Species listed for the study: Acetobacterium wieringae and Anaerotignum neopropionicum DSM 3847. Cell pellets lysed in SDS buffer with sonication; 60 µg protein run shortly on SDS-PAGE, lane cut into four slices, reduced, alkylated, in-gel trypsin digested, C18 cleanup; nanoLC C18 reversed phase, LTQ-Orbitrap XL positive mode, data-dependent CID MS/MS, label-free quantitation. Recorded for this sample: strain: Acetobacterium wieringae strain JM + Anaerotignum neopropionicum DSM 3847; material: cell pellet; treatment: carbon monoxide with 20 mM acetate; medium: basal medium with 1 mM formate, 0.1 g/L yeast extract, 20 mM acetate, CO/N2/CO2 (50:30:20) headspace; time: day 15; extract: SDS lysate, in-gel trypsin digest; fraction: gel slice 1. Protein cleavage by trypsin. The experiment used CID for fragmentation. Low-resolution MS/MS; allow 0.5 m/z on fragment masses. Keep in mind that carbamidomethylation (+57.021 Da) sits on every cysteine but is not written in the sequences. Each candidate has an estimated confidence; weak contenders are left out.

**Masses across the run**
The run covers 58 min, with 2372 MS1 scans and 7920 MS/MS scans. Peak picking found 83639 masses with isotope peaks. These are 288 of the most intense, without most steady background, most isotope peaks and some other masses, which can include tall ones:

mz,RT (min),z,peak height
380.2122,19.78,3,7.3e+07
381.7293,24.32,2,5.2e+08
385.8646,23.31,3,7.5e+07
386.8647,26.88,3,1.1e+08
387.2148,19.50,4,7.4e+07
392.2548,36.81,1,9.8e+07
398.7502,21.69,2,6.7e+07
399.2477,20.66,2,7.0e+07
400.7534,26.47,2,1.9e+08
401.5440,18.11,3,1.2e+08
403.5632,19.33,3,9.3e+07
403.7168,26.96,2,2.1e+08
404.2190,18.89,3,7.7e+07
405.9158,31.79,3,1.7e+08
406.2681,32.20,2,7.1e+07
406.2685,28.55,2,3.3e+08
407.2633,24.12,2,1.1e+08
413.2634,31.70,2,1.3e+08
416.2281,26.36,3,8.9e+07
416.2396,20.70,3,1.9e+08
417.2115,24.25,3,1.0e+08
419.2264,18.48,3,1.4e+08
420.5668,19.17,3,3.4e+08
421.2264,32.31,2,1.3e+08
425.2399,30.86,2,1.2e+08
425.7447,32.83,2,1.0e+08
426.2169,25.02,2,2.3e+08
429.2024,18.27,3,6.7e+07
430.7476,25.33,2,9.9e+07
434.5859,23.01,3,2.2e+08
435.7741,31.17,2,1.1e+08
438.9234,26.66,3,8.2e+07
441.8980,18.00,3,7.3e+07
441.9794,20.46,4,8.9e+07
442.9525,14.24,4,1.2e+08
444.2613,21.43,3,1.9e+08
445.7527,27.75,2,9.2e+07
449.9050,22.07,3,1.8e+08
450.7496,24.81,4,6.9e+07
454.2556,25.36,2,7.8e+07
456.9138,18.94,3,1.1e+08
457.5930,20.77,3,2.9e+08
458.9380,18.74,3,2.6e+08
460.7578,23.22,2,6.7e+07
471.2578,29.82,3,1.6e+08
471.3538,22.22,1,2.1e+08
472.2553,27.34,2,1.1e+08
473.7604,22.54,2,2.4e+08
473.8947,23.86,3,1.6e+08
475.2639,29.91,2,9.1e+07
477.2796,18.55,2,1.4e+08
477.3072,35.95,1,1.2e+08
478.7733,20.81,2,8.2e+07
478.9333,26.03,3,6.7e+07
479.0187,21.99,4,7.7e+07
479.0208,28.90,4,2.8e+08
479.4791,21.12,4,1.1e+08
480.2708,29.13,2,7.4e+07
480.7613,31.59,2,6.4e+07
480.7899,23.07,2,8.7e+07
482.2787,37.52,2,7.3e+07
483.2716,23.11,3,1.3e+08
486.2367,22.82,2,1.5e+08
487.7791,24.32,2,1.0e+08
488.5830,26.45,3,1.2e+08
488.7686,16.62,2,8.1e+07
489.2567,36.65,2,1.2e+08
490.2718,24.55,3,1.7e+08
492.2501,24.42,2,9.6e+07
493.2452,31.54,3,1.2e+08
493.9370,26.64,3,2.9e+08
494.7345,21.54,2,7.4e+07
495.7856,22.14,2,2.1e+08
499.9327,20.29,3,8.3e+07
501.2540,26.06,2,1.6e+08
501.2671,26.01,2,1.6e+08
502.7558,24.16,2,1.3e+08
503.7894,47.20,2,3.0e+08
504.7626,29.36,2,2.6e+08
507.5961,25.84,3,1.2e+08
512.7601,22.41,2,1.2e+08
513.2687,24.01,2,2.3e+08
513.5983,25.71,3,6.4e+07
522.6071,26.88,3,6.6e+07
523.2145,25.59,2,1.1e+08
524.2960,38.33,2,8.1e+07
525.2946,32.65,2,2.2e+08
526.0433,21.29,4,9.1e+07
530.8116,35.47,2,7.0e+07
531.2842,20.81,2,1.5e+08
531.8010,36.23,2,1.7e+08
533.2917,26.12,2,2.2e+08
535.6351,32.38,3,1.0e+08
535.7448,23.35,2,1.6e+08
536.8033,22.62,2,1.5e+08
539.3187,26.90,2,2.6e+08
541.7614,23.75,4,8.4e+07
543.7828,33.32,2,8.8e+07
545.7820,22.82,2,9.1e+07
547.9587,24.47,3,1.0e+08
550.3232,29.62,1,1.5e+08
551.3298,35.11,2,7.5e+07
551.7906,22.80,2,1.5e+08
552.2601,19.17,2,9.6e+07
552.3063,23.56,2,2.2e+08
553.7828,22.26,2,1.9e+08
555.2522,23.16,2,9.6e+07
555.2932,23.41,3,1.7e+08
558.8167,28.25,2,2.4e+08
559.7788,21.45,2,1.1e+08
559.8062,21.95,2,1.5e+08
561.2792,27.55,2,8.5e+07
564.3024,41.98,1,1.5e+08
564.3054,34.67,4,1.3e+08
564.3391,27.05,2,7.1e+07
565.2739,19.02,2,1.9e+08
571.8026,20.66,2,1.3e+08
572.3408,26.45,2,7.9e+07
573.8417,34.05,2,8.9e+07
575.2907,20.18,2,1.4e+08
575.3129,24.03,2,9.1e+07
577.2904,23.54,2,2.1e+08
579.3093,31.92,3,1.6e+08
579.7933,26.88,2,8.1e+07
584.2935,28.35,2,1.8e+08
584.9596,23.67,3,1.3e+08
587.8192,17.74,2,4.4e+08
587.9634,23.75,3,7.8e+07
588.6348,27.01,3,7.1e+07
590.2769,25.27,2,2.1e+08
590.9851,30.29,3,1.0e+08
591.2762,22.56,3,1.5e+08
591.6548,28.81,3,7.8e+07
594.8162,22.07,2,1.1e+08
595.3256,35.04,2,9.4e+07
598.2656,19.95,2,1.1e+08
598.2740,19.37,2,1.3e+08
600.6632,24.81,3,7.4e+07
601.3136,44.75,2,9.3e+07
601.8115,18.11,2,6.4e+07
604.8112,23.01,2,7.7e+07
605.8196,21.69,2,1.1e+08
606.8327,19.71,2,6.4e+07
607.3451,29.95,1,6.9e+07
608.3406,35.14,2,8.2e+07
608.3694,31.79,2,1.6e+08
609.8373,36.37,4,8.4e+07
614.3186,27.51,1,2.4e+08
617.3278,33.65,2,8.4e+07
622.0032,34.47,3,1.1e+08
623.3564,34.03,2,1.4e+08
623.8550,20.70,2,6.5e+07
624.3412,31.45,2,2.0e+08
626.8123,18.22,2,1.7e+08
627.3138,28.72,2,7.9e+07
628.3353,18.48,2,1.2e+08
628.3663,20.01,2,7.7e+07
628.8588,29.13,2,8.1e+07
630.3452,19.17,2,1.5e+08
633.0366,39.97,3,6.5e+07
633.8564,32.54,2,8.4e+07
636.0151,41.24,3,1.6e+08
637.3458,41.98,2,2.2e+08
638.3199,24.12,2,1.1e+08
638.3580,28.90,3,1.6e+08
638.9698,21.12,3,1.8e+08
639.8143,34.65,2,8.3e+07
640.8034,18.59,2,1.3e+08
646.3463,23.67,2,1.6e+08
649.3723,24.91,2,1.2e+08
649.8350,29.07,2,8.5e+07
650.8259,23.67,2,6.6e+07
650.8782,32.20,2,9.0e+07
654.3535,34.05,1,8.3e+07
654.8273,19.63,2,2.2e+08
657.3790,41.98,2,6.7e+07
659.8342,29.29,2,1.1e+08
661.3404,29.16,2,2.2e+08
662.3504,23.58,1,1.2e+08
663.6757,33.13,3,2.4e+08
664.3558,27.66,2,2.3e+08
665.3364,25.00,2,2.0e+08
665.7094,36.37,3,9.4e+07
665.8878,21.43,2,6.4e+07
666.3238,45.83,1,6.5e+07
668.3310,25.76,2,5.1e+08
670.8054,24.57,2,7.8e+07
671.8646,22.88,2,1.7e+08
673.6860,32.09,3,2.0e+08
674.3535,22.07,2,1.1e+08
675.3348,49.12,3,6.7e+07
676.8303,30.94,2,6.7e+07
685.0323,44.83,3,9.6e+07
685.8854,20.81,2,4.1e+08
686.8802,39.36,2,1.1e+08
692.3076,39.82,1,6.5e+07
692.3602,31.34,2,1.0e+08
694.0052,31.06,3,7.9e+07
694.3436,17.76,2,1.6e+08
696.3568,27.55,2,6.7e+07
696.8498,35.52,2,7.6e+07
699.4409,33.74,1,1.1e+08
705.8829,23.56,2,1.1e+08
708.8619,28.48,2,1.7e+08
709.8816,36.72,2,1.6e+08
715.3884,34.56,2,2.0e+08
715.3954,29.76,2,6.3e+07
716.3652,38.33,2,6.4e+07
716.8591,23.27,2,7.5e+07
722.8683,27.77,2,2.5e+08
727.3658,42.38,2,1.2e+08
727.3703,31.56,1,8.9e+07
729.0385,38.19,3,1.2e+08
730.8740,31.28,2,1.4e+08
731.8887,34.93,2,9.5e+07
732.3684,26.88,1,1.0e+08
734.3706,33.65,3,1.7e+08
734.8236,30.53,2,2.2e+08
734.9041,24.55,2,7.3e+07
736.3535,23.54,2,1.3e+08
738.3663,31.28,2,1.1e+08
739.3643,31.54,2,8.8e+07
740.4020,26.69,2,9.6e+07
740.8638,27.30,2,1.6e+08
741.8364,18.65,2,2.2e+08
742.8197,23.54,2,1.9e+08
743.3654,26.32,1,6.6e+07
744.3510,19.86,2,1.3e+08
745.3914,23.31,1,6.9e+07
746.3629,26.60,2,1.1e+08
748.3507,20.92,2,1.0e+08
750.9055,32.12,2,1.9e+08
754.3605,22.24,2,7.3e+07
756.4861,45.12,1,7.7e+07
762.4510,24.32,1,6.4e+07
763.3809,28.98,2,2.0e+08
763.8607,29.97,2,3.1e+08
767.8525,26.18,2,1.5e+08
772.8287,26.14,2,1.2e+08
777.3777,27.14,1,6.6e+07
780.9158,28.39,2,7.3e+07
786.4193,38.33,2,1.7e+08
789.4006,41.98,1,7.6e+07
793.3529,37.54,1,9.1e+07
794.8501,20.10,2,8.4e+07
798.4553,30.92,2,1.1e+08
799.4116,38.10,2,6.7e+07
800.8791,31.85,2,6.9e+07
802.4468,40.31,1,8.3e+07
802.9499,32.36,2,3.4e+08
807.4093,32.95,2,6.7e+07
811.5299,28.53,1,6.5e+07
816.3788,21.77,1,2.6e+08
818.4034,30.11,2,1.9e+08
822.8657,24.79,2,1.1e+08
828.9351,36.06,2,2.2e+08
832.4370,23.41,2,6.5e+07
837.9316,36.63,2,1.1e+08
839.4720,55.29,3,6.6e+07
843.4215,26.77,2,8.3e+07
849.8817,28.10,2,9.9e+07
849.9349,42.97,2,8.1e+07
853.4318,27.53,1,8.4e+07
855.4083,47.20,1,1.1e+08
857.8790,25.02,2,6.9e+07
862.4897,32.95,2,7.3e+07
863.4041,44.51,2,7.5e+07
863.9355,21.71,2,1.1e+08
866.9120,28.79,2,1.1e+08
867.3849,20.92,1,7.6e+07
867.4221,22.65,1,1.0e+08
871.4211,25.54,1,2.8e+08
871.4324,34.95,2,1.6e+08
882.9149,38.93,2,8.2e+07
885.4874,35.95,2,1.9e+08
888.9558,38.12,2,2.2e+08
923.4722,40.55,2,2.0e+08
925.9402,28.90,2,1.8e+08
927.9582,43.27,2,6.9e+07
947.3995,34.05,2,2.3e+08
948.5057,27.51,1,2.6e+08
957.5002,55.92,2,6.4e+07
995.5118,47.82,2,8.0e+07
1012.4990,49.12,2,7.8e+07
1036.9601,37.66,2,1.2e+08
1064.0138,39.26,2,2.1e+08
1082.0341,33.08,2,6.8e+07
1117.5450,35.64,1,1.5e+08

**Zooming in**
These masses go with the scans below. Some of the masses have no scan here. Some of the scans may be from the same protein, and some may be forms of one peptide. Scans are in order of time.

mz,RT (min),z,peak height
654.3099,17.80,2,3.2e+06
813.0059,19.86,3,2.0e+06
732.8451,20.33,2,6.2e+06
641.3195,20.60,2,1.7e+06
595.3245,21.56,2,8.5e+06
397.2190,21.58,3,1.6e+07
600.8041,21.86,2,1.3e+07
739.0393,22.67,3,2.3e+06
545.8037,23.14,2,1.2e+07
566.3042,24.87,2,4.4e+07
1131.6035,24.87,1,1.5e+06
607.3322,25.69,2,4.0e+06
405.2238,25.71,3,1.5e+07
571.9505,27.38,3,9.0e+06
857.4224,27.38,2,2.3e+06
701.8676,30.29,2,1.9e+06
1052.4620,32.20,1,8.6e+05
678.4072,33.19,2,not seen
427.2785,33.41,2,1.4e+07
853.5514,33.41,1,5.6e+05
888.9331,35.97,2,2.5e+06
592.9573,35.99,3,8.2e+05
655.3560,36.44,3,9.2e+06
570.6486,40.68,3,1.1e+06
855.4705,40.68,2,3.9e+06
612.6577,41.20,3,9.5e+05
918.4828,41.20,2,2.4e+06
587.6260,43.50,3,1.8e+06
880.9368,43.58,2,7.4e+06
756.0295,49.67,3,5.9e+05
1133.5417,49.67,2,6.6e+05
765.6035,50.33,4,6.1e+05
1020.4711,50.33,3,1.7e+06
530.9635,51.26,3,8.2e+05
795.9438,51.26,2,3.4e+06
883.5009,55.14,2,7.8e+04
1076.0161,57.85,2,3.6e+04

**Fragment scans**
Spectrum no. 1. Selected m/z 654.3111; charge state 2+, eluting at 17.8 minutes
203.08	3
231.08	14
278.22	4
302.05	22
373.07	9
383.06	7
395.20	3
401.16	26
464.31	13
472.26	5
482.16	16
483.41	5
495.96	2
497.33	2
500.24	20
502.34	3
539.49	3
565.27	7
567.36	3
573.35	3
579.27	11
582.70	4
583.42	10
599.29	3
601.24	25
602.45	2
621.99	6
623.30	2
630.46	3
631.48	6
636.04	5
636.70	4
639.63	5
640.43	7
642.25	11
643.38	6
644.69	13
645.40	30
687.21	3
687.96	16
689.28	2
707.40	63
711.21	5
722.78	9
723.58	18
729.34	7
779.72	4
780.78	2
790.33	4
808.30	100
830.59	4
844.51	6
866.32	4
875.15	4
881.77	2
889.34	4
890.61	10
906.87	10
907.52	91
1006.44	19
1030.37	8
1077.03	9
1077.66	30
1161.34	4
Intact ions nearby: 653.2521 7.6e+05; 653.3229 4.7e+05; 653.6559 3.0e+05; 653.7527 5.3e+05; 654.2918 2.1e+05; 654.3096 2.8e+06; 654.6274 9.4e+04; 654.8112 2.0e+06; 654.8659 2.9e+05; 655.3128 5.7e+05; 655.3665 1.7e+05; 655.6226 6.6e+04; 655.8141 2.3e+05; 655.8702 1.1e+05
Candidate: TEAVVTGADGEMK
Confidence: secure, 99%
Competing matches: none in contention
Assignments:
808.30 → y(8)
907.52 → y(9)
707.40 → y(7)
1077.66 → y(11)
645.40 → p-H2O++
401.16 → b(4)
601.24 → b(6)
302.05 → b(3)
500.24 → b(5)
1006.44 → y(10)
482.16 → b(5)-H2O
231.08 → b(2)
464.31 → y(4)
579.27 → y(5)
583.42 → b(6)-H2O
373.07 → a(4)
1030.37 → b(11)
383.06 → b(4)-H2O
729.34 → b(8)
640.43 → b(7)-H2O
844.51 → b(9)
711.21 → b(8)-H2O
472.26 → a(5)
1161.34 → b(12)
278.22 → y(2)
790.33 → y(8)-H2O
889.34 → y(9)-H2O
203.08 → a(2)
573.35 → a(6)
689.28 → y(7)-H2O

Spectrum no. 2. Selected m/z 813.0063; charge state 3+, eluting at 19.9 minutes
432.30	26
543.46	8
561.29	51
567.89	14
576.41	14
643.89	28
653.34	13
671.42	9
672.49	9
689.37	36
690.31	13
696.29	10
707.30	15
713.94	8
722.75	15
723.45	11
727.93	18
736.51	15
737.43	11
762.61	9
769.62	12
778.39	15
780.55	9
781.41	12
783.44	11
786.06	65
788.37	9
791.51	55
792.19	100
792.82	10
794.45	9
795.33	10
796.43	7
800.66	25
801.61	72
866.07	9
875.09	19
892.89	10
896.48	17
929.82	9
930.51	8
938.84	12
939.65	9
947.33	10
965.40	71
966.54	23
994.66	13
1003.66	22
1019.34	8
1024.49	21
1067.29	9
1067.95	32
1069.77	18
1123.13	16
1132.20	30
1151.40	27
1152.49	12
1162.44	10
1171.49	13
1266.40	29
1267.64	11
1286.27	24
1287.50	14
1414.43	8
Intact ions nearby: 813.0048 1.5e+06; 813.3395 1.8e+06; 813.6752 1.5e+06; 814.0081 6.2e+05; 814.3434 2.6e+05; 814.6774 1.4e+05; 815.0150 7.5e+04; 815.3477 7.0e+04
Candidate: IGETHDGVSQM(+15.99)DWM(+15.99)EQEQER
Confidence: secure, 99%
Competing matches: none in contention
Assignments:
801.61 → b(14)-H2O++
965.40 → y(7)
791.51 → b(8)-H2O
561.29 → y(4)
689.37 → y(5)
1132.20 → b(19)++
1266.40 → y(9)
643.89 → b(12)++
1151.40 → y(8)
432.30 → y(3)
966.54 → y(7) iso1
1003.66 → b(17)++
1024.49 → b(10)
875.09 → b(15)++
727.93 → b(13)-H2O++
1069.77 → y(17)++
896.48 → b(9)
1123.13 → b(19)-H2O++
707.30 → y(10)++
576.41 → y(8)++
690.31 → y(5) iso1
653.34 → b(6)
1171.49 → b(11)
781.41 → a(8)
938.84 → b(16)++
1152.49 → y(8) iso1
947.33 → y(7)-H2O
892.89 → y(14)++
1162.44 → y(19)++
866.07 → b(15)-H2O++
671.42 → y(5)-H2O
1019.34 → y(16)++

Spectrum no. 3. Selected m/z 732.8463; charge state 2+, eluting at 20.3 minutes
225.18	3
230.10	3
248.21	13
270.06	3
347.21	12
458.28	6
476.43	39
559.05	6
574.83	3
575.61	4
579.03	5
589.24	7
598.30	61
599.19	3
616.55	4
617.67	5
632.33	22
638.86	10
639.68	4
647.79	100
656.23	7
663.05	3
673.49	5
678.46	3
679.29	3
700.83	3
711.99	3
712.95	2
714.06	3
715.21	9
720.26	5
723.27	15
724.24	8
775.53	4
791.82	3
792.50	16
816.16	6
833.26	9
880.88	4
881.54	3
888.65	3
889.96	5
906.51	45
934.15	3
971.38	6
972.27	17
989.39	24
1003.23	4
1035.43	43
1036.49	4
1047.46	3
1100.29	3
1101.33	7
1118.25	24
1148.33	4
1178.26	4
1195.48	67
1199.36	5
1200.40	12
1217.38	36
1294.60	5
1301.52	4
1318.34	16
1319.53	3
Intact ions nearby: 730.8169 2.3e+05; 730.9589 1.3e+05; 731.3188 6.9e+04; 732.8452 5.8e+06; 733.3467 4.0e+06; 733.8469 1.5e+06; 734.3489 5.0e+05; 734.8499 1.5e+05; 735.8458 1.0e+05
Candidate: GIVCENCGVEVTK
Confidence: secure, 99%
Competing matches: none in contention
Assignments:
647.79 → y(11)++
1195.48 → y(10)
598.30 → y(10)++
906.51 → y(8)
1035.43 → y(9)
476.43 → y(4)
1217.38 → b(11)
989.39 → b(9)
1118.25 → b(10)
632.33 → y(6)
972.27 → b(9)-NH3
1318.34 → b(12)
792.50 → y(7)
248.21 → y(2)
347.21 → y(3)
1200.40 → b(11)-NH3
638.86 → y(11)-H2O++
833.26 → b(7)
1101.33 → b(10)-NH3
656.23 → b(6)-NH3
971.38 → b(9)-H2O
458.28 → y(4)-H2O
816.16 → b(7)-NH3
559.05 → b(5)
1199.36 → b(11)-H2O
1294.60 → y(11)
1301.52 → b(12)-NH3
1036.49 → y(9) iso1
1319.53 → b(12) iso1
230.10 → y(2)-H2O
270.06 → b(3)
1100.29 → b(10)-H2O

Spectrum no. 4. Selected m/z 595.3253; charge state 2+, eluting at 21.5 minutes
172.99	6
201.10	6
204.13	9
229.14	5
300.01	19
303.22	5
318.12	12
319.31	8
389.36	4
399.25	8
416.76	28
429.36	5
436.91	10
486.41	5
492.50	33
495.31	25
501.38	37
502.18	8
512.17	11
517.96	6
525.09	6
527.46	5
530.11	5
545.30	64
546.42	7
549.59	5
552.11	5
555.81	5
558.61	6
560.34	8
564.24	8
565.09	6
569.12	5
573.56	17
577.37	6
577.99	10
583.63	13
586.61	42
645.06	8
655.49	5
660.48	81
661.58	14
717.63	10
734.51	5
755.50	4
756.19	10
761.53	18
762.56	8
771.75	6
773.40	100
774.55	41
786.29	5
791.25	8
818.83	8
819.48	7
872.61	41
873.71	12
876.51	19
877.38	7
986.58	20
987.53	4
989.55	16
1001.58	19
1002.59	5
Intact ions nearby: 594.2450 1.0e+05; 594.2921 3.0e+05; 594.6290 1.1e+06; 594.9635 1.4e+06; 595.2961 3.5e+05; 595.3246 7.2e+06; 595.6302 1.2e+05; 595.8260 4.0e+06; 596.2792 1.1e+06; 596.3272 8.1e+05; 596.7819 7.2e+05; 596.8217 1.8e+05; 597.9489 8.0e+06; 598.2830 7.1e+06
Candidate: TSEVLDEIKR
Confidence: secure, 99%
Competing matches: none in contention
Assignments:
773.40 → y(6)
660.48 → y(5)
545.30 → y(4)
586.61 → p-H2O++
774.55 → y(6) iso1
872.61 → y(7)
501.38 → y(8)++
492.50 → y(8)-H2O++
1001.58 → y(8)
300.01 → b(3)-H2O
661.58 → y(5) iso1
318.12 → b(3)
873.71 → y(7) iso1
512.17 → b(5)-H2O
436.91 → y(7)++
399.25 → b(4)-H2O or y(3)-NH3
546.42 → y(4) iso1
530.11 → b(5)
303.22 → y(2)
527.46 → y(4)-H2O
1002.59 → y(8) iso1
389.36 → a(4)
755.50 → y(6)-H2O

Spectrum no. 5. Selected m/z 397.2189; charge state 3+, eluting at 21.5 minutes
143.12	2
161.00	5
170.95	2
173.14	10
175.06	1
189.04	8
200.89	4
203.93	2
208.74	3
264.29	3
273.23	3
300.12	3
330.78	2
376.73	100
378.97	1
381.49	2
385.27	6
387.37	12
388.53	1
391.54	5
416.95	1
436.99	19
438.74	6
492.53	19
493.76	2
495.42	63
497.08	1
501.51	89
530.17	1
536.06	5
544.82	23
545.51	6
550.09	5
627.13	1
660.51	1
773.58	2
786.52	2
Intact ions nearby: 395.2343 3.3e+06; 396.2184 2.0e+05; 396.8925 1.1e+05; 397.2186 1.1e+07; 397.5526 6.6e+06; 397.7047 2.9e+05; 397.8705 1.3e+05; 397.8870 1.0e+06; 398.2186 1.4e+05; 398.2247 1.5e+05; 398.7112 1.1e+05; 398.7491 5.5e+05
Same neutral mass as scan 4, in a different charge state and at about the same time. The peaks in common include that scan's y(4), y(5), y(6), y(7)++ and y(8)++.
Candidate: TSEVLDEIKR
Confidence: secure, 99%
Competing matches: none in contention
Assignments:
501.51 → y(8)++
544.82 → y(9)++
436.99 → y(7)++
492.53 → y(8)-H2O++
387.37 → y(6)++
189.04 → b(2)
545.51 → y(4)
536.06 → y(9)-H2O++
391.54 → p-H2O+++
300.12 → b(3)-H2O
273.23 → y(4)++
208.74 → y(3)++
773.58 → y(6)
660.51 → y(5)

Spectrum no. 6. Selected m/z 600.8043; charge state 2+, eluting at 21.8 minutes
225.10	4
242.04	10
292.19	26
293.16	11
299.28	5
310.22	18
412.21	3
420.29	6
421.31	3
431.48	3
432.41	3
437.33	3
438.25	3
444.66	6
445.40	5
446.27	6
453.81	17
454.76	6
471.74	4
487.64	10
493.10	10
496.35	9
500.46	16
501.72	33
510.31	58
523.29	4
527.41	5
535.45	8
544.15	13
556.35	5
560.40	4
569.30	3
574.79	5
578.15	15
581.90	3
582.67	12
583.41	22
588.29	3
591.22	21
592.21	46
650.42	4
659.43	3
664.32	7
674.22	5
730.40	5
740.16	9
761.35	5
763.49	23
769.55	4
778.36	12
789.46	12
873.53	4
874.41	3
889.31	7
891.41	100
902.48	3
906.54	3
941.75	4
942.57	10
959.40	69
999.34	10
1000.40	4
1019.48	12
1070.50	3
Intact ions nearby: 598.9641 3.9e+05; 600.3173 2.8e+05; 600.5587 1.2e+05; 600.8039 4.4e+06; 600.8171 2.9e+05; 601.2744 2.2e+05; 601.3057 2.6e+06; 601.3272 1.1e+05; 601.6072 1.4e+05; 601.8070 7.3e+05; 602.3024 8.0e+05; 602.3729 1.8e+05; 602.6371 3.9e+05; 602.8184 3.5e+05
Candidate: IQGIDHVQQY
Confidence: secure, 99%
Competing matches: none in contention
Assignments:
891.41 → b(8)
959.40 → y(8)
510.31 → b(9)++ or b(5)-NH3
592.21 → p-H2O++
292.19 → y(2)-H2O
763.49 → b(7)
310.22 → y(2)
544.15 → y(9)++
789.46 → y(6)
1019.48 → b(9)
242.04 → b(2)
535.45 → y(9)-H2O++
664.32 → b(6)
527.41 → b(5)
299.28 → b(3)
674.22 → y(5)
873.53 → b(8)-H2O
225.10 → b(2)-NH3
1070.50 → y(9)-NH3
412.21 → b(4)
902.48 → y(7)

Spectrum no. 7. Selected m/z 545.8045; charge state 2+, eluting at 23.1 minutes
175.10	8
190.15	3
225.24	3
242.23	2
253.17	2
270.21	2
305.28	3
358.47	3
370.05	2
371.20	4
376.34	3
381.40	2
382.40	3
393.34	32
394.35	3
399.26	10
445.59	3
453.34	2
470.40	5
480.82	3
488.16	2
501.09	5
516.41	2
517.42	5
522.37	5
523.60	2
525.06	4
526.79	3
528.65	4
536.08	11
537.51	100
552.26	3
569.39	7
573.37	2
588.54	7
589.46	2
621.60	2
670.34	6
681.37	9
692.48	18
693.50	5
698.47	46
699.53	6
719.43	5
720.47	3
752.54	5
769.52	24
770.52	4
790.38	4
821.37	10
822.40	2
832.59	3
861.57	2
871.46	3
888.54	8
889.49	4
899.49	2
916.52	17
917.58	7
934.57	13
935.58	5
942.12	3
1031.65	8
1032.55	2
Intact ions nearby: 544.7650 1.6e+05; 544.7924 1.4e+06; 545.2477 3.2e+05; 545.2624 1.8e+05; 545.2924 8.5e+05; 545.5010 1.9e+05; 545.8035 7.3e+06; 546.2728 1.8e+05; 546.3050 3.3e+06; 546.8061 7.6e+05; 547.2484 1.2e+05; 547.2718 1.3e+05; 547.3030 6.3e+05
Candidate: RLEAVEAFR
Confidence: secure, 99%
Competing matches: none in contention
Assignments:
698.47 → b(6)
393.34 → y(3)
769.52 → b(7)
692.48 → y(6)
916.52 → b(8)
934.57 → y(8)
821.37 → y(7)
399.26 → b(3)
681.37 → b(6)-NH3
888.54 → a(8)
175.10 → y(1)
569.39 → b(5)
699.53 → b(6) iso1
470.40 → b(4)
935.58 → y(8) iso1
752.54 → b(7)-NH3
522.37 → y(4)
693.50 → y(6) iso1
770.52 → b(7) iso1
305.28 → y(2)-NH3
394.35 → y(3) iso1
382.40 → b(3)-NH3
270.21 → b(2)
899.49 → b(8)-NH3
822.40 → y(7) iso1
381.40 → b(3)-H2O
453.34 → b(4)-NH3
242.23 → a(2)

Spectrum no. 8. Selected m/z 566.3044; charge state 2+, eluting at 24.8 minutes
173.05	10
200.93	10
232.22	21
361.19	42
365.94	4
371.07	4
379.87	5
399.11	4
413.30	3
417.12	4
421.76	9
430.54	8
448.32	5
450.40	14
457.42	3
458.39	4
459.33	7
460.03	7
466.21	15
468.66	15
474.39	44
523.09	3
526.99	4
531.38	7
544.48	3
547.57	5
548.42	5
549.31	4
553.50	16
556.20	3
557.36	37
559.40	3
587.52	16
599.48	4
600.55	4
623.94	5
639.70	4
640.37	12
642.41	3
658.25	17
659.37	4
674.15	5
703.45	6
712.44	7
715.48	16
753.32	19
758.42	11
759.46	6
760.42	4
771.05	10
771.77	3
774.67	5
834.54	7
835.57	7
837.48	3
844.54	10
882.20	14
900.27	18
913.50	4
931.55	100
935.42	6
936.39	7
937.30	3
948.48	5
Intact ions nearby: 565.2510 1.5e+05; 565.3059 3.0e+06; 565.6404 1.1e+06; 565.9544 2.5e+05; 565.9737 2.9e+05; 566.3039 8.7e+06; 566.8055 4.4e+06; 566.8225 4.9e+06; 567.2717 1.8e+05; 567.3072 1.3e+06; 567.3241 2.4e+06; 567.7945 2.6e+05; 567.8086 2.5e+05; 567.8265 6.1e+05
Candidate: SISEQIIEGR
Confidence: secure, 99%
Competing matches: none in contention
Assignments:
931.55 → y(8)
474.39 → y(4)
361.19 → y(3)
557.36 → p-H2O++
232.22 → y(2)
753.32 → b(7)-H2O
658.25 → b(6)
587.52 → y(5)
715.48 → y(6)
466.21 → y(8)++
640.37 → b(6)-H2O
200.93 → b(2)
844.54 → y(7)
173.05 → a(2)
659.37 → b(6) iso1
417.12 → b(4)
913.50 → y(8)-H2O
399.11 → b(4)-H2O

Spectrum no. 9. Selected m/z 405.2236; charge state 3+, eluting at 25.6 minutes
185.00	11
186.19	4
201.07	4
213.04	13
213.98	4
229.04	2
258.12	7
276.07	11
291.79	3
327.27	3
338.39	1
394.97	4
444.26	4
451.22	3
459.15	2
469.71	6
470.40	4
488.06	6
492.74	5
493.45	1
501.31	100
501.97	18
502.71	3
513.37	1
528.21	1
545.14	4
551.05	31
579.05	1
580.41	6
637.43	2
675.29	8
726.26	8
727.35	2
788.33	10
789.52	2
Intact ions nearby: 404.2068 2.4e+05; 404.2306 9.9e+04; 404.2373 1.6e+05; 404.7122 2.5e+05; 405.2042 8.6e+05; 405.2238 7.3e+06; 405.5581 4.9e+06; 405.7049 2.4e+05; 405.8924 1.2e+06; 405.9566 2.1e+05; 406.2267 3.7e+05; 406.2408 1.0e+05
Candidate: IVNVIFHDEK
Confidence: secure, 99%
Competing matches: none in contention
Assignments:
501.31 → y(8)++
551.05 → y(9)++
213.04 → b(2)
276.07 → y(2)
185.00 → a(2)
788.33 → y(6)
675.29 → y(5)
258.12 → y(2)-H2O
469.71 → b(8)++
444.26 → y(7)++
327.27 → b(3)
789.52 → y(6) iso1
528.21 → y(4)

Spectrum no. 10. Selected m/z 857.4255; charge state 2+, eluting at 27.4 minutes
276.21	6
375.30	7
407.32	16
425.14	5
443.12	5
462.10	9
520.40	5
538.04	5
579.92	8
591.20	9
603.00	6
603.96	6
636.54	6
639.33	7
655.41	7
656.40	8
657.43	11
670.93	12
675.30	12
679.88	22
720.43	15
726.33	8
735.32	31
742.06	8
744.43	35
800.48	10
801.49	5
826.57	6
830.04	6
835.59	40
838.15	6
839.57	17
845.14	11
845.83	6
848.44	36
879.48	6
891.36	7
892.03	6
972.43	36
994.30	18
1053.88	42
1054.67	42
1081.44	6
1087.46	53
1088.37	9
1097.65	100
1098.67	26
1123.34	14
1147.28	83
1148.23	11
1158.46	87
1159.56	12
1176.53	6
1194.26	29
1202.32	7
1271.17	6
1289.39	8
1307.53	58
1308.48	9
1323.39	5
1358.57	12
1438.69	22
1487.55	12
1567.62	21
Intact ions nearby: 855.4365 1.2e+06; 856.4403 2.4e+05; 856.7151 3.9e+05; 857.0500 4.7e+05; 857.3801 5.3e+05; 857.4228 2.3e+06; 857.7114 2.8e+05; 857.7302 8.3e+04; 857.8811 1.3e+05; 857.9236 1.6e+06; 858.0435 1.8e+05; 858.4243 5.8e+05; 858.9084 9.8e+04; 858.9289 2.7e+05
Candidate: LIESIADHDEAIMEK
Confidence: secure, 99%
Competing matches: none in contention
Assignments:
1158.46 → y(10)
1307.53 → b(12)
1087.46 → y(9)
835.59 → y(7)
972.43 → y(8)
848.44 → p-H2O++
744.43 → y(13)++
735.32 → y(13)-H2O++
679.88 → y(12)++
1438.69 → b(13)
1567.62 → b(14)
994.30 → b(9)
407.32 → y(3)
720.43 → y(6)
1123.34 → b(10)
670.93 → y(12)-H2O++
1358.57 → y(12)
1487.55 → y(13)
1159.56 → y(10) iso1
591.20 → y(5)
1088.37 → y(9) iso1
1308.48 → b(12) iso1
1289.39 → b(12)-H2O
579.92 → y(10)++
636.54 → y(11)++
879.48 → b(8)
276.21 → y(2)
1176.53 → b(11)-H2O
443.12 → b(4)
425.14 → b(4)-H2O
520.40 → y(4)

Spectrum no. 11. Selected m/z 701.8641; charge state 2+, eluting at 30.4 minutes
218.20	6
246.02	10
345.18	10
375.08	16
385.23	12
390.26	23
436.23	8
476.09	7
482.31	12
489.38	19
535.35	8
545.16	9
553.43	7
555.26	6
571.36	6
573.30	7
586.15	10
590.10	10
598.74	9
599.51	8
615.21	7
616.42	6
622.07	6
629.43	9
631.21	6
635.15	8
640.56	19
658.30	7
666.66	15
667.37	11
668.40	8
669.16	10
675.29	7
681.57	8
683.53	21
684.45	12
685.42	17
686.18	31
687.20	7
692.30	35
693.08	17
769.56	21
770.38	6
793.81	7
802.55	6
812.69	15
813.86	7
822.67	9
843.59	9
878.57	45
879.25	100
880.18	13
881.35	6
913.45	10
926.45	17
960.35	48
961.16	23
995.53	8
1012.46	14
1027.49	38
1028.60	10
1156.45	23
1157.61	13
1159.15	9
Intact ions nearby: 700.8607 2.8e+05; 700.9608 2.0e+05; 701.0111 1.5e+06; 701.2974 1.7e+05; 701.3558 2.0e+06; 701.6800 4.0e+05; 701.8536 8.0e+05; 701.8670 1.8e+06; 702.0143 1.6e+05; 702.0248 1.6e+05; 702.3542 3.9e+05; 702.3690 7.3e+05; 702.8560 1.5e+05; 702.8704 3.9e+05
Candidate: NMETNIPIVGDAK via the M+1 peak
Confidence: favoured, 80%
Competing matches: none in contention
Assignments:
1027.49 → y(10)
692.30 → p-H2O++
686.18 → b(6)-NH3
1156.45 → y(11)
390.26 → y(4)
489.38 → y(5)
926.45 → y(9)
375.08 → b(3)
1012.46 → b(9)
1157.61 → y(11) iso1
590.10 → b(5)
246.02 → b(2)
1028.60 → y(10) iso1
913.45 → b(8)
995.53 → b(9)-NH3
476.09 → b(4)
573.30 → b(5)-NH3
687.20 → b(6)-NH3 iso1
675.29 → a(6)

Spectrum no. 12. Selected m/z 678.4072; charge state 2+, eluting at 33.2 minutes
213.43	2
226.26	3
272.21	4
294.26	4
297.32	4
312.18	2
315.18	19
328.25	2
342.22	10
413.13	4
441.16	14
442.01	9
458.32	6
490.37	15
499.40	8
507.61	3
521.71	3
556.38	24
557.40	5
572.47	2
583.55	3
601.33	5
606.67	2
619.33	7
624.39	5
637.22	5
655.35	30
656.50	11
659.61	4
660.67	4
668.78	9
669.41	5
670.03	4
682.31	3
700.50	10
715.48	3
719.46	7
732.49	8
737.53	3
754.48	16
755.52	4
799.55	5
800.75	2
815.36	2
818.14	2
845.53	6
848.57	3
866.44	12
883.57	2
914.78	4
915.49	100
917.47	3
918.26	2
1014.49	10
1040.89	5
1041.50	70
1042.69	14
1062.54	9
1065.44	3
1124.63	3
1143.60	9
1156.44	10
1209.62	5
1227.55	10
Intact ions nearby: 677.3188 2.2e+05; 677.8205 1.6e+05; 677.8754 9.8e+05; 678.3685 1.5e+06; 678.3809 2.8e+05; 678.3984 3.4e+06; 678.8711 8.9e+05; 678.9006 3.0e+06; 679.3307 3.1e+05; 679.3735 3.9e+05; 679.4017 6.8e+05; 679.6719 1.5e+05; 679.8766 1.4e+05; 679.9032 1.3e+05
Candidate: KADPVILEPVFK
Confidence: probable, 90%
Competing matches: none in contention
Assignments:
1041.50 → y(9)
315.18 → b(3)
490.37 → y(4)
1042.69 → y(9) iso1
866.44 → b(8)
1227.55 → y(11)
1156.44 → y(10)
1062.54 → b(10)
732.49 → y(6)
619.33 → y(5)
719.46 → b(7)-H2O
845.53 → y(7)
624.39 → b(6)
601.33 → y(5)-H2O
669.41 → p-H2O++
294.26 → y(2)
737.53 → b(7)
848.57 → b(8)-H2O
715.48 → y(6)-NH3

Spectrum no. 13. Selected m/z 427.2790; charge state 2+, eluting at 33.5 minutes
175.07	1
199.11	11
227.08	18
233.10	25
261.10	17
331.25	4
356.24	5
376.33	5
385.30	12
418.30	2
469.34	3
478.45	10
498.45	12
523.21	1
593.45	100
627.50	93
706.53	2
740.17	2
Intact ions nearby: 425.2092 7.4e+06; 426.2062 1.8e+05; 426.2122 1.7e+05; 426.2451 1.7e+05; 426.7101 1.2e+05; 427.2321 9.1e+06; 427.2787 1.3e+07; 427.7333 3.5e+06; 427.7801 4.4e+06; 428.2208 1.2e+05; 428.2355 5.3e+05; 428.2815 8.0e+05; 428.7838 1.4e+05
Candidate: IIELPIR
Confidence: secure, 99%
Competing matches: none in contention
Assignments:
627.50 → y(5)
227.08 → b(2)
498.45 → y(4)
385.30 → y(3)
199.11 → a(2)
356.24 → b(3)
469.34 → b(4)
418.30 → p-H2O++
175.07 → y(1)

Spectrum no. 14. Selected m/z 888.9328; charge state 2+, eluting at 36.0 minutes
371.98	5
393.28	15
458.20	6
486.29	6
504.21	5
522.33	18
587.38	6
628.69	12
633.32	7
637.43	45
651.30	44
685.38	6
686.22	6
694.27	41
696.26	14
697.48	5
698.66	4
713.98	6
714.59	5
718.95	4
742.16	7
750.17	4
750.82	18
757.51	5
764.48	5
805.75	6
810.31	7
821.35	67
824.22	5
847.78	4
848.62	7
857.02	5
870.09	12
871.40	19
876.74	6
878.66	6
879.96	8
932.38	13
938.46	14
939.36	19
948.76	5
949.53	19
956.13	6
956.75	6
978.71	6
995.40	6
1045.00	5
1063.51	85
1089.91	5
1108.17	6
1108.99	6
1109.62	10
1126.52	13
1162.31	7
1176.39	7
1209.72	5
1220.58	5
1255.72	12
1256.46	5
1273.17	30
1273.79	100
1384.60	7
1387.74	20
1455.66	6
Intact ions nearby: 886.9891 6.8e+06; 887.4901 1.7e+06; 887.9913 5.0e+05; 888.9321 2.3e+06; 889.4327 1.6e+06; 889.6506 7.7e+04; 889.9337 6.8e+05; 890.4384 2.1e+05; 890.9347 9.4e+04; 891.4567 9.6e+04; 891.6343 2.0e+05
Candidate: EFINPINQGIEEAM(+15.99)R
Confidence: secure, 99%
Competing matches: none in contention
Assignments:
1273.79 → y(11)
1063.51 → y(9)
821.35 → y(7)
637.43 → y(11)++
651.30 → y(5)
694.27 → y(12)++
1387.74 → y(12)
949.53 → y(8)
939.36 → b(8)-NH3
750.82 → y(13)++
522.33 → y(4)
393.28 → y(3)
938.46 → b(8)-H2O
1126.52 → b(10)
932.38 → y(8)-NH3
1255.72 → b(11)
1109.62 → b(10)-NH3
879.96 → p-H2O++
1384.60 → b(12)
633.32 → y(5)-H2O
486.29 → b(4)-H2O
1455.66 → b(13)
764.48 → y(6)

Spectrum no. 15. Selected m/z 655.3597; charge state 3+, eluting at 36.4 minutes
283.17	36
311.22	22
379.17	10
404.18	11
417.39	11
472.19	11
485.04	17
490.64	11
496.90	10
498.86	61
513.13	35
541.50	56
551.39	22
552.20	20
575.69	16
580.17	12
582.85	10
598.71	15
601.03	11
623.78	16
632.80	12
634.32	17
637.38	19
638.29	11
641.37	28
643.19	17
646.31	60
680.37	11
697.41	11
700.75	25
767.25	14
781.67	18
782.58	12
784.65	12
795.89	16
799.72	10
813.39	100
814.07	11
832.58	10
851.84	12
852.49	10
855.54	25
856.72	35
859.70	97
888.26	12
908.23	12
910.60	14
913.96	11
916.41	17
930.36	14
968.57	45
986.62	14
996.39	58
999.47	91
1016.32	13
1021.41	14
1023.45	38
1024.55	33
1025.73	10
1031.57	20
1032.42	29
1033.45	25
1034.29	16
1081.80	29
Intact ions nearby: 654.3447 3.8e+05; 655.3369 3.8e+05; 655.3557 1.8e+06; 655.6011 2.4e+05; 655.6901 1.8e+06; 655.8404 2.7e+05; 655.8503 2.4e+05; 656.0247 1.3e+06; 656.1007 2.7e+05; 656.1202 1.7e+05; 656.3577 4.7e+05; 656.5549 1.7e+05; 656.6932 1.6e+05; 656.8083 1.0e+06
Candidate: KATLNVDIIPVVCGSSYK
Confidence: probable, 90%
Competing matches: none in contention
Assignments:
498.86 → y(9)++
996.39 → y(9)
541.50 → y(5)
968.57 → b(9)
283.17 → b(3)-H2O
855.54 → b(8)
485.04 → b(9)++
784.65 → b(15)++
582.85 → b(11)++
832.58 → y(15)++
379.17 → y(3)-H2O

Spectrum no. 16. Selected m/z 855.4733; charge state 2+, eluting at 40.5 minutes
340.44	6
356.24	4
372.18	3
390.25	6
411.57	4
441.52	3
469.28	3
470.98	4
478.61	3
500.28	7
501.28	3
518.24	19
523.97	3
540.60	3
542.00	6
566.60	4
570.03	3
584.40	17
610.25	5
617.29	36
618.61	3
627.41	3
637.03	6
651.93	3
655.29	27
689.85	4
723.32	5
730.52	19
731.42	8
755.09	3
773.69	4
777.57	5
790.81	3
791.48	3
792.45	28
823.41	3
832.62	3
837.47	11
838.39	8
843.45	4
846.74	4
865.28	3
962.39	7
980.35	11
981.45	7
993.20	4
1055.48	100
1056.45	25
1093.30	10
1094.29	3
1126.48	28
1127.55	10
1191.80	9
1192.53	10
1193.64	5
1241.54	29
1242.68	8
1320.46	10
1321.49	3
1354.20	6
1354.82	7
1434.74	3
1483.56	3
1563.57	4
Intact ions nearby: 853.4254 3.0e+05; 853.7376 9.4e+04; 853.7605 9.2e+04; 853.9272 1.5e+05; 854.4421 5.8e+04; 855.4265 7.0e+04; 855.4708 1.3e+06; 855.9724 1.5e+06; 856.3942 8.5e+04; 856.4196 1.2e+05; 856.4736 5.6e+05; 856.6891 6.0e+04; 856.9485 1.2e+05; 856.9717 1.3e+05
Candidate: LLELDAPDIIVQNEK
Confidence: secure, 99%
Competing matches: none in contention
Assignments:
1055.48 → y(9)
617.29 → y(5)
1241.54 → y(11)
1126.48 → y(10)
655.29 → b(6)
1056.45 → y(9) iso1
518.24 → y(4)
730.52 → y(6)
584.40 → b(5)
980.35 → b(9)
1192.53 → b(11)
1093.30 → b(10)
1127.55 → y(10) iso1
1320.46 → b(12)
1242.68 → y(11) iso1
731.42 → y(6) iso1
962.39 → b(9)-H2O
500.28 → y(4)-H2O
1354.82 → y(12)
981.45 → b(9) iso1
390.25 → y(3)
1193.64 → b(11) iso1
356.24 → b(3)
843.45 → y(7)
1563.57 → b(14)
1321.49 → b(12) iso1
1094.29 → b(10) iso1
372.18 → y(3)-H2O
627.41 → a(6)
469.28 → b(4)
1483.56 → y(13)
1434.74 → b(13)

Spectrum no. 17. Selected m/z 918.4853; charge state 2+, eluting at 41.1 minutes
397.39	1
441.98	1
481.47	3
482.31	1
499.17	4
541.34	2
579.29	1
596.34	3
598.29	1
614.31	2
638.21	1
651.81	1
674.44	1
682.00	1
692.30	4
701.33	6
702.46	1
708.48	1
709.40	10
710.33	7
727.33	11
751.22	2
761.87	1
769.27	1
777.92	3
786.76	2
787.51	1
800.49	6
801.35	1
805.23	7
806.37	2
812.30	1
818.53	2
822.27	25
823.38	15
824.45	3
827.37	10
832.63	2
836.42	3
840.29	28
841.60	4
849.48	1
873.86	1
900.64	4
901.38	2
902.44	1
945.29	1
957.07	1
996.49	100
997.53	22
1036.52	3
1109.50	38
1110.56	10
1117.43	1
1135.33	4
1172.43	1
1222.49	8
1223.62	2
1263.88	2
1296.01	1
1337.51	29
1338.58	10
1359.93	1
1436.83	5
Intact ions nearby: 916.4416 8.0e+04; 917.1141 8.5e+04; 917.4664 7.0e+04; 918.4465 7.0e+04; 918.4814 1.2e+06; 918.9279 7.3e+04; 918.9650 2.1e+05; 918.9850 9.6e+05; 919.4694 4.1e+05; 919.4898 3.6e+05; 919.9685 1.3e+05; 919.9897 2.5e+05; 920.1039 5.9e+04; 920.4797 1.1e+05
Compared with scan 15, the neutral mass is about 128.10 Da lighter. The peaks in common include that scan's y(9) and y(15)++. Moved by the same mass: scan 15's b(8) to 727.33 (b(7) here), b(9) to 840.29 (b(8) here).
Candidate: ATLNVDIIPVVCGSSYK
Confidence: secure, 99%
Competing matches: none in contention
Assignments:
996.49 → y(9)
1109.50 → y(10)
1337.51 → y(12)
840.29 → b(8)
822.27 → b(8)-H2O
997.53 → y(9) iso1
727.33 → b(7)
1338.58 → y(12) iso1
1110.56 → y(10) iso1
709.40 → b(7)-H2O
1222.49 → y(11)
701.33 → y(6)
800.49 → y(7)
1436.83 → y(13)
499.17 → b(5)
1036.52 → b(10)
596.34 → b(6)-H2O
614.31 → b(6)
832.63 → y(15)++
1223.62 → y(11) iso1
801.35 → y(7) iso1
702.46 → y(6) iso1

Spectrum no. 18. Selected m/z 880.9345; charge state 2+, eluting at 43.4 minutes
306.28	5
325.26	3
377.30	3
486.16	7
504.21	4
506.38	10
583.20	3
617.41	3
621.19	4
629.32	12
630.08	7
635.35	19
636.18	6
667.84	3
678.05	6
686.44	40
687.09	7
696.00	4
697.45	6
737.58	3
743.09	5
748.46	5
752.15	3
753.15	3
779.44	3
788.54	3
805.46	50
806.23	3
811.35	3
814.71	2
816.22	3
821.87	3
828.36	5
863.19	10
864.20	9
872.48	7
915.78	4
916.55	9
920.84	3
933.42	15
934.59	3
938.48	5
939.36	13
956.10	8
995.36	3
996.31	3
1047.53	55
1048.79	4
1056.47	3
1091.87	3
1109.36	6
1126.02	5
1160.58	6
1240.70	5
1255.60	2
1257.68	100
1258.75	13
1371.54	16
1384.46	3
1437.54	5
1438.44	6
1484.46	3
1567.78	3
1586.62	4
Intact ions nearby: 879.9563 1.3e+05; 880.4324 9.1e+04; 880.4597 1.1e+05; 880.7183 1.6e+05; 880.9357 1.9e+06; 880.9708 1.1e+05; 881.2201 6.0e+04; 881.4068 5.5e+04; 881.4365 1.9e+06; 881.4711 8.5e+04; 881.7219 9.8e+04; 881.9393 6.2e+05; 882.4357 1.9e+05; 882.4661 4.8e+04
Relative to scan 14, this peptide measures about 16.00 Da lighter. Recurring here: scan 14's b(11). Moved by the same mass: scan 14's y(3) to 377.30, y(4) to 506.38, y(5) to 635.35, y(6) to 748.46, y(7) to 805.46.
Candidate: EFINPINQGIEEAMR
Confidence: secure, 99%
Competing matches: none in contention
Assignments:
1257.68 → y(11)
1047.53 → y(9)
805.46 → y(7)
686.44 → y(12)++ or a(6)
635.35 → y(5)
1371.54 → y(12)
933.42 → y(8)
1258.75 → y(11) iso1
939.36 → b(8)-NH3
629.32 → y(11)++
506.38 → y(4)
916.55 → y(8)-NH3
1160.58 → y(10)
697.45 → b(6)-NH3
636.18 → y(5) iso1
748.46 → y(6)
828.36 → b(7)
306.28 → y(2)
1240.70 → y(11)-NH3
743.09 → y(13)++
938.48 → b(8)-H2O
504.21 → b(4)
377.30 → y(3)
811.35 → b(7)-NH3
934.59 → y(8) iso1
1255.60 → b(11)

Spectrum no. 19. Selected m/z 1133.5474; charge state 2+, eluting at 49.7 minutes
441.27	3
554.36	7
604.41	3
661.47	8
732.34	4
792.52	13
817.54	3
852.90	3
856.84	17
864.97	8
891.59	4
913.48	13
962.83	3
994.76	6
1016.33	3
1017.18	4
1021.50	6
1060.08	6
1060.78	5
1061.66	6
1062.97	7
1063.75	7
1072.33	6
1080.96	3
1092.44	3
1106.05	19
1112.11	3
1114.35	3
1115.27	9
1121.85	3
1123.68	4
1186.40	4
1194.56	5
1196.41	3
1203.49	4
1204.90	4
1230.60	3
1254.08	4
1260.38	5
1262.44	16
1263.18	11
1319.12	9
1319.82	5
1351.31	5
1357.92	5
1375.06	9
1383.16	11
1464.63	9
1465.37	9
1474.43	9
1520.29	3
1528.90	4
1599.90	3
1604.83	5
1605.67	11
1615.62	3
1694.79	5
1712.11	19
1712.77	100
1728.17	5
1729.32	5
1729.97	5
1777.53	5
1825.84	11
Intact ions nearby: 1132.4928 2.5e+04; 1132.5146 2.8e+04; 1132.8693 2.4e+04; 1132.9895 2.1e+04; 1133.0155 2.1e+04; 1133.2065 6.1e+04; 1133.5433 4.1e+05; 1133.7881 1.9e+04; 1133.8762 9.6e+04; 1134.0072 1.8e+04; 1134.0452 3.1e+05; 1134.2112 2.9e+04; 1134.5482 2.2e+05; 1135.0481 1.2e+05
Candidate: LEVVIPEEYMGDVMGDINSR
Confidence: secure, 99%
Competing matches: none in contention
Assignments:
1712.77 → y(15)
856.84 → y(15)++
913.48 → y(16)++
792.52 → y(7)
1825.84 → y(16)
1605.67 → b(14)
661.47 → y(6)
554.36 → b(5)
1694.79 → y(15)-H2O
1194.56 → y(11)
1203.49 → b(10)
441.27 → b(4)
1615.62 → y(14)
604.41 → y(5)

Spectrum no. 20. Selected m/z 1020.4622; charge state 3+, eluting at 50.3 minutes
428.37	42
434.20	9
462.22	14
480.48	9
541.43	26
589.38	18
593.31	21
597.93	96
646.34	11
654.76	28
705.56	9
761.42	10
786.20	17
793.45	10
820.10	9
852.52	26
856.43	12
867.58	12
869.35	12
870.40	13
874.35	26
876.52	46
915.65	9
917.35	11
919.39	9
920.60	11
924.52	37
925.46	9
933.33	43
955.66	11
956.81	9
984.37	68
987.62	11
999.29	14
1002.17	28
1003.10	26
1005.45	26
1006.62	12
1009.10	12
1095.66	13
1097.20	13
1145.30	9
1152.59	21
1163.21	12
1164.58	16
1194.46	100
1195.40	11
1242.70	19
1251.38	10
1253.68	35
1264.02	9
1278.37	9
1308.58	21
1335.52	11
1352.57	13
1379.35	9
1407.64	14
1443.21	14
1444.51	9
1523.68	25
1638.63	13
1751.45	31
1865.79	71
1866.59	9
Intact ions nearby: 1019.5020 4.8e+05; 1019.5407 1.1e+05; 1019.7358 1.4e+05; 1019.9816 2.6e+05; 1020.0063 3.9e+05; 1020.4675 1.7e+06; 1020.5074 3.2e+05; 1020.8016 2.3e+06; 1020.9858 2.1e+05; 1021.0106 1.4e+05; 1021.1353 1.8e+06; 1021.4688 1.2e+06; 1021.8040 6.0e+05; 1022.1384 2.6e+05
Candidate: ATDEVTDALLDHLEDLNPINM(+15.99)M(+15.99)ADSGAR
Confidence: probable, 90%
Competing matches: none in contention
Assignments:
1194.46 → y(11)
597.93 → y(11)++
1865.79 → b(17)
984.37 → y(9)
876.52 → b(16)++
933.33 → b(17)++
924.52 → b(17)-H2O++
654.76 → y(12)++
1523.68 → b(14)
1308.58 → y(12)
1242.70 → b(22)++
1164.58 → y(21)++
1443.21 → b(27)++
1407.64 → b(26)++
1638.63 → b(15)
1095.66 → b(20)++
870.40 → y(8)
867.58 → b(16)-H2O++
1335.52 → b(24)++
1195.40 → y(11) iso1
820.10 → b(15)++
1379.35 → b(25)++
1444.51 → y(26)++
1278.37 → b(23)++

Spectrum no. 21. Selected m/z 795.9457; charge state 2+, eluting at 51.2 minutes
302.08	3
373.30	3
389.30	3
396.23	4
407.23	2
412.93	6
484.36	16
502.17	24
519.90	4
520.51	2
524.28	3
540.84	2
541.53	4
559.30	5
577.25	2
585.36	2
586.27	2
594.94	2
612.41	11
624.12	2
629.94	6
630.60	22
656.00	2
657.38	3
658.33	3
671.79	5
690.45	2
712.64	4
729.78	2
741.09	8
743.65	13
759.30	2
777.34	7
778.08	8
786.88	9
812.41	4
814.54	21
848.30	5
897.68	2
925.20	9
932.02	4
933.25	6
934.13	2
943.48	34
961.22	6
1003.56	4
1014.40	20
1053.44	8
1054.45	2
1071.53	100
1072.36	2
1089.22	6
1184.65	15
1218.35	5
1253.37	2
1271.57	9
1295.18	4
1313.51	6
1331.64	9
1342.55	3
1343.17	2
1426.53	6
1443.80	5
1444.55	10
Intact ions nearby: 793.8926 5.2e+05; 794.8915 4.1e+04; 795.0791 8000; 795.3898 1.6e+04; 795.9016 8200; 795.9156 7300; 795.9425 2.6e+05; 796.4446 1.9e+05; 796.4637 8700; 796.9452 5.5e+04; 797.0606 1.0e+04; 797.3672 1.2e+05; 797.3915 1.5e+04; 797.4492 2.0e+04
Candidate: FTASIGAEAIQELLK
Confidence: secure, 99%
Competing matches: none in contention
Assignments:
1071.53 → y(10)
943.48 → y(8)
502.17 → y(4) or b(5)-H2O
630.60 → y(5)
814.54 → y(7)
1014.40 → y(9)
484.36 → y(4)-H2O
1184.65 → y(11)
743.65 → y(6)
612.41 → y(5)-H2O
1444.55 → b(14)
786.88 → p-H2O++
1271.57 → y(12)
1331.64 → b(13)
1053.44 → y(10)-H2O
777.34 → b(8)
1313.51 → b(13)-H2O
848.30 → b(9)
671.79 → y(13)++
559.30 → b(6)-H2O
1443.80 → y(14)
1218.35 → b(12)
373.30 → y(3)
302.08 → b(3)-H2O
1342.55 → y(13)
577.25 → b(6)
407.23 → b(4)
759.30 → b(8)-H2O

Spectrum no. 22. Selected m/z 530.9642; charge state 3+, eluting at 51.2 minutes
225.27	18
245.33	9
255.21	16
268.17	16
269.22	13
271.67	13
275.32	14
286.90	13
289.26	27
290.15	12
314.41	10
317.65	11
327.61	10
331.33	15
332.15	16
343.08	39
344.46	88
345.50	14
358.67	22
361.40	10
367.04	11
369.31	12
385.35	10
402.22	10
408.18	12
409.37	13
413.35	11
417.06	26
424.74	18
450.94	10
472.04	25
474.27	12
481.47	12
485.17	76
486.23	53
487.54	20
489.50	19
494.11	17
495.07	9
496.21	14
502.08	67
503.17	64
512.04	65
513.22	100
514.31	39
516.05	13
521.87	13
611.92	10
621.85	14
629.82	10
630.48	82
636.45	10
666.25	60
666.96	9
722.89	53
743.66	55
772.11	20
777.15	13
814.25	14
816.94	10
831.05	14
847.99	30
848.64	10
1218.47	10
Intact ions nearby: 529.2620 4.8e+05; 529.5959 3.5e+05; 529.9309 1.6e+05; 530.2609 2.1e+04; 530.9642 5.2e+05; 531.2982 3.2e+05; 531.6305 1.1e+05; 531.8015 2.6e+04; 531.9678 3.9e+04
Same neutral mass as scan 21, in a different charge state and at about the same time. The peaks in common include that scan's b(8), b(12), y(5), y(6) and y(7).
Candidate: FTASIGAEAIQELLK
Confidence: secure, 99%
Competing matches: none in contention
Assignments:
630.48 → y(5)
502.08 → y(4)
666.25 → b(13)++
743.66 → y(6)
722.89 → b(14)++ or y(14)++
424.74 → b(9)++
814.25 → y(7)
777.15 → b(8)
408.18 → y(7)++
481.47 → b(10)++
636.45 → y(12)++
1218.47 → b(12)

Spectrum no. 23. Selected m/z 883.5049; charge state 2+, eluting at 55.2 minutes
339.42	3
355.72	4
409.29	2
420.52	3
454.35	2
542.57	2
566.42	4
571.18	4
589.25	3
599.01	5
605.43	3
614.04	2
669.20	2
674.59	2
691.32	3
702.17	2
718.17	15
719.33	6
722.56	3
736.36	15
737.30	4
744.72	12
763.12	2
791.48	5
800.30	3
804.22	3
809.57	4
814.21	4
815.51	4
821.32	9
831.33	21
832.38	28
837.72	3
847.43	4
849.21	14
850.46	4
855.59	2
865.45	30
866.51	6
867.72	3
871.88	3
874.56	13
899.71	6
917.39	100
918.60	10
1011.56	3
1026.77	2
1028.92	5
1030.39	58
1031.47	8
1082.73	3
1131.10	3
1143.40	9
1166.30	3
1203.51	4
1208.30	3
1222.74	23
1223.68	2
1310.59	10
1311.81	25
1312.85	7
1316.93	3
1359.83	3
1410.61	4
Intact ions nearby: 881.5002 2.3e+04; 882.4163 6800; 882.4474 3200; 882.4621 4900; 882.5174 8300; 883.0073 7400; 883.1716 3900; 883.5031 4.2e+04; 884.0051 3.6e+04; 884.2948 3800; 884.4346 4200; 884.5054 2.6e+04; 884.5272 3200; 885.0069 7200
Candidate: FIFNTIIPQELGFVK
Confidence: probable, 90%
Competing matches: none in contention
Assignments:
917.39 → y(8)
1030.39 → y(9)
832.38 → b(7)-NH3
831.33 → b(7)-H2O
718.17 → b(6)-H2O
736.36 → b(6)
849.21 → b(7)
874.56 → p-H2O++
1143.40 → y(10)
821.32 → a(7)
1031.47 → y(9) iso1
737.30 → b(6) iso1
1203.51 → b(10)

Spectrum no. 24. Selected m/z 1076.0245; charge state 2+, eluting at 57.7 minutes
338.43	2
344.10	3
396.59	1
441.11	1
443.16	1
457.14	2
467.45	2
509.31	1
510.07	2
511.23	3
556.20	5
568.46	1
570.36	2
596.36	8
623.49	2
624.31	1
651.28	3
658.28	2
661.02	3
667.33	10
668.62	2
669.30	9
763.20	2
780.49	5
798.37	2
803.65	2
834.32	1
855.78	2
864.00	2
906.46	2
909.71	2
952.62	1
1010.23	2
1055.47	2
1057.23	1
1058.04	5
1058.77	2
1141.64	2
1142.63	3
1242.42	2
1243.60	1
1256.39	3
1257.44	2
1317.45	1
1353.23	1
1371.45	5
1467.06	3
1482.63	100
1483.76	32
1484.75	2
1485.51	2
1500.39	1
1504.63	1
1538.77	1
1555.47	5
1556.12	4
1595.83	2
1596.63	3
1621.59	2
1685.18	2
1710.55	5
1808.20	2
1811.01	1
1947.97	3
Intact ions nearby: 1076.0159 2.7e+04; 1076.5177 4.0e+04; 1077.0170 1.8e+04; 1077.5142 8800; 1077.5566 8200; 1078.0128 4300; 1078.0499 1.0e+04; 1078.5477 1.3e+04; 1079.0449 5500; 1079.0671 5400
Candidate: IDIVDIPEDMTELAEEYR
Confidence: probable, 90%
Competing matches: none in contention
Assignments:
1482.63 → y(12)
1483.76 → y(12) iso1
667.33 → y(5)
669.30 → b(6)
596.36 → y(4)
1710.55 → y(14)
556.20 → b(5)
1555.47 → b(14)
1371.45 → b(12)
780.49 → y(6)
651.28 → b(6)-H2O
1256.39 → y(10)
1596.63 → y(13) iso1
763.20 → y(6)-NH3
1595.83 → y(13)
798.37 → y(13)++
1257.44 → y(10) iso1

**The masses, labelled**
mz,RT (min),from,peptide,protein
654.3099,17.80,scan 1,TEAVVTGADGEMK,rpoC
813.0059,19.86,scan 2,IGETHDGVSQM(+15.99)DWM(+15.99)EQEQER,Elongation factor G (A0A1F2PEN7)
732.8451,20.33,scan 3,GIVCENCGVEVTK,rpoC
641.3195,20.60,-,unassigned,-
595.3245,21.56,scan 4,TSEVLDEIKR,rpoC
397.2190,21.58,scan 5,TSEVLDEIKR,rpoC
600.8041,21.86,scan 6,IQGIDHVQQY,rpoC
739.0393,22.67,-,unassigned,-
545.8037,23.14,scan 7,RLEAVEAFR,rpoC
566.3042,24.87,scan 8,SISEQIIEGR,Elongation factor G (A0A1F2PEN7)
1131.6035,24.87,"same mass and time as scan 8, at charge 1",SISEQIIEGR,Elongation factor G (A0A1F2PEN7)
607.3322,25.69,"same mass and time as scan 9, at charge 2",IVNVIFHDEK,ldhB
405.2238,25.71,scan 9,IVNVIFHDEK,ldhB
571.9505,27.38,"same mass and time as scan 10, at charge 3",LIESIADHDEAIMEK,Elongation factor G (A0A1F2PEN7)
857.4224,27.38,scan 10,LIESIADHDEAIMEK,Elongation factor G (A0A1F2PEN7)
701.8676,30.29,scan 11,NMETNIPIVGDAK via the M+1 peak (uncertain),"Acetolactate synthase (A0A1F2PI33), if the peptide is right"
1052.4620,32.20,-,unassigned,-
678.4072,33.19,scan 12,KADPVILEPVFK,Elongation factor G (A0A1F2PEN7)
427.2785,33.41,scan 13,IIELPIR,rpoC
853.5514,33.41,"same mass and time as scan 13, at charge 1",IIELPIR,rpoC
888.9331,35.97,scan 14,EFINPINQGIEEAM(+15.99)R,Elongation factor G (A0A1F2PEN7)
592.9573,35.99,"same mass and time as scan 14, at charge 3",EFINPINQGIEEAM(+15.99)R,Elongation factor G (A0A1F2PEN7)
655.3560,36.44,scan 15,KATLNVDIIPVVCGSSYK,Elongation factor G (A0A1F2PEN7)
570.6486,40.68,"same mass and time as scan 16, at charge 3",LLELDAPDIIVQNEK,rpoC
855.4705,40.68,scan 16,LLELDAPDIIVQNEK,rpoC
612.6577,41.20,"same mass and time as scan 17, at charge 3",ATLNVDIIPVVCGSSYK,Elongation factor G (A0A1F2PEN7)
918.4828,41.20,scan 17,ATLNVDIIPVVCGSSYK,Elongation factor G (A0A1F2PEN7)
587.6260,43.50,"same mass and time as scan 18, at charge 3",EFINPINQGIEEAMR,Elongation factor G (A0A1F2PEN7)
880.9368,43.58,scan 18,EFINPINQGIEEAMR,Elongation factor G (A0A1F2PEN7)
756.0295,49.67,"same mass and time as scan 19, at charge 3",LEVVIPEEYMGDVMGDINSR,Elongation factor G (A0A1F2PEN7)
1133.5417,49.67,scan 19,LEVVIPEEYMGDVMGDINSR,Elongation factor G (A0A1F2PEN7)
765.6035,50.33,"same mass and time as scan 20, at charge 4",ATDEVTDALLDHLEDLNPINM(+15.99)M(+15.99)ADSGAR,rpoC
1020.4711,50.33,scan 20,ATDEVTDALLDHLEDLNPINM(+15.99)M(+15.99)ADSGAR,rpoC
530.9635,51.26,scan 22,FTASIGAEAIQELLK,rpoC
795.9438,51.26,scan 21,FTASIGAEAIQELLK,rpoC
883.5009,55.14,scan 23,FIFNTIIPQELGFVK,rpoC
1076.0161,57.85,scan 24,IDIVDIPEDMTELAEEYR,Elongation factor G (A0A1F2PEN7)

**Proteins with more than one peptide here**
- Scans 1, 3, 4, 5, 6, 7, 13, 16, 20, 21, 22 and 23: 10 peptides of DNA-directed RNA polymerase subunit beta' (rpoC, A0A5D0WIR9, Acetobacterium wieringae). These scans cover residues 73-85, 167-181, 210-218, 272-286, 562-576, 613-622, 685-712, 735-741, 965-977 and 1014-1023 of its 1224 residues.
- Scans 2, 8, 10, 12, 14, 15, 17, 18, 19 and 24: 9 peptides of Elongation factor G (fusA_2, A0A1F2PEN7, Acetobacterium wieringae). These scans cover residues 40-59, 194-211, 214-228, 246-263, 535-549, 594-625 and 680-689 of its 691 residues.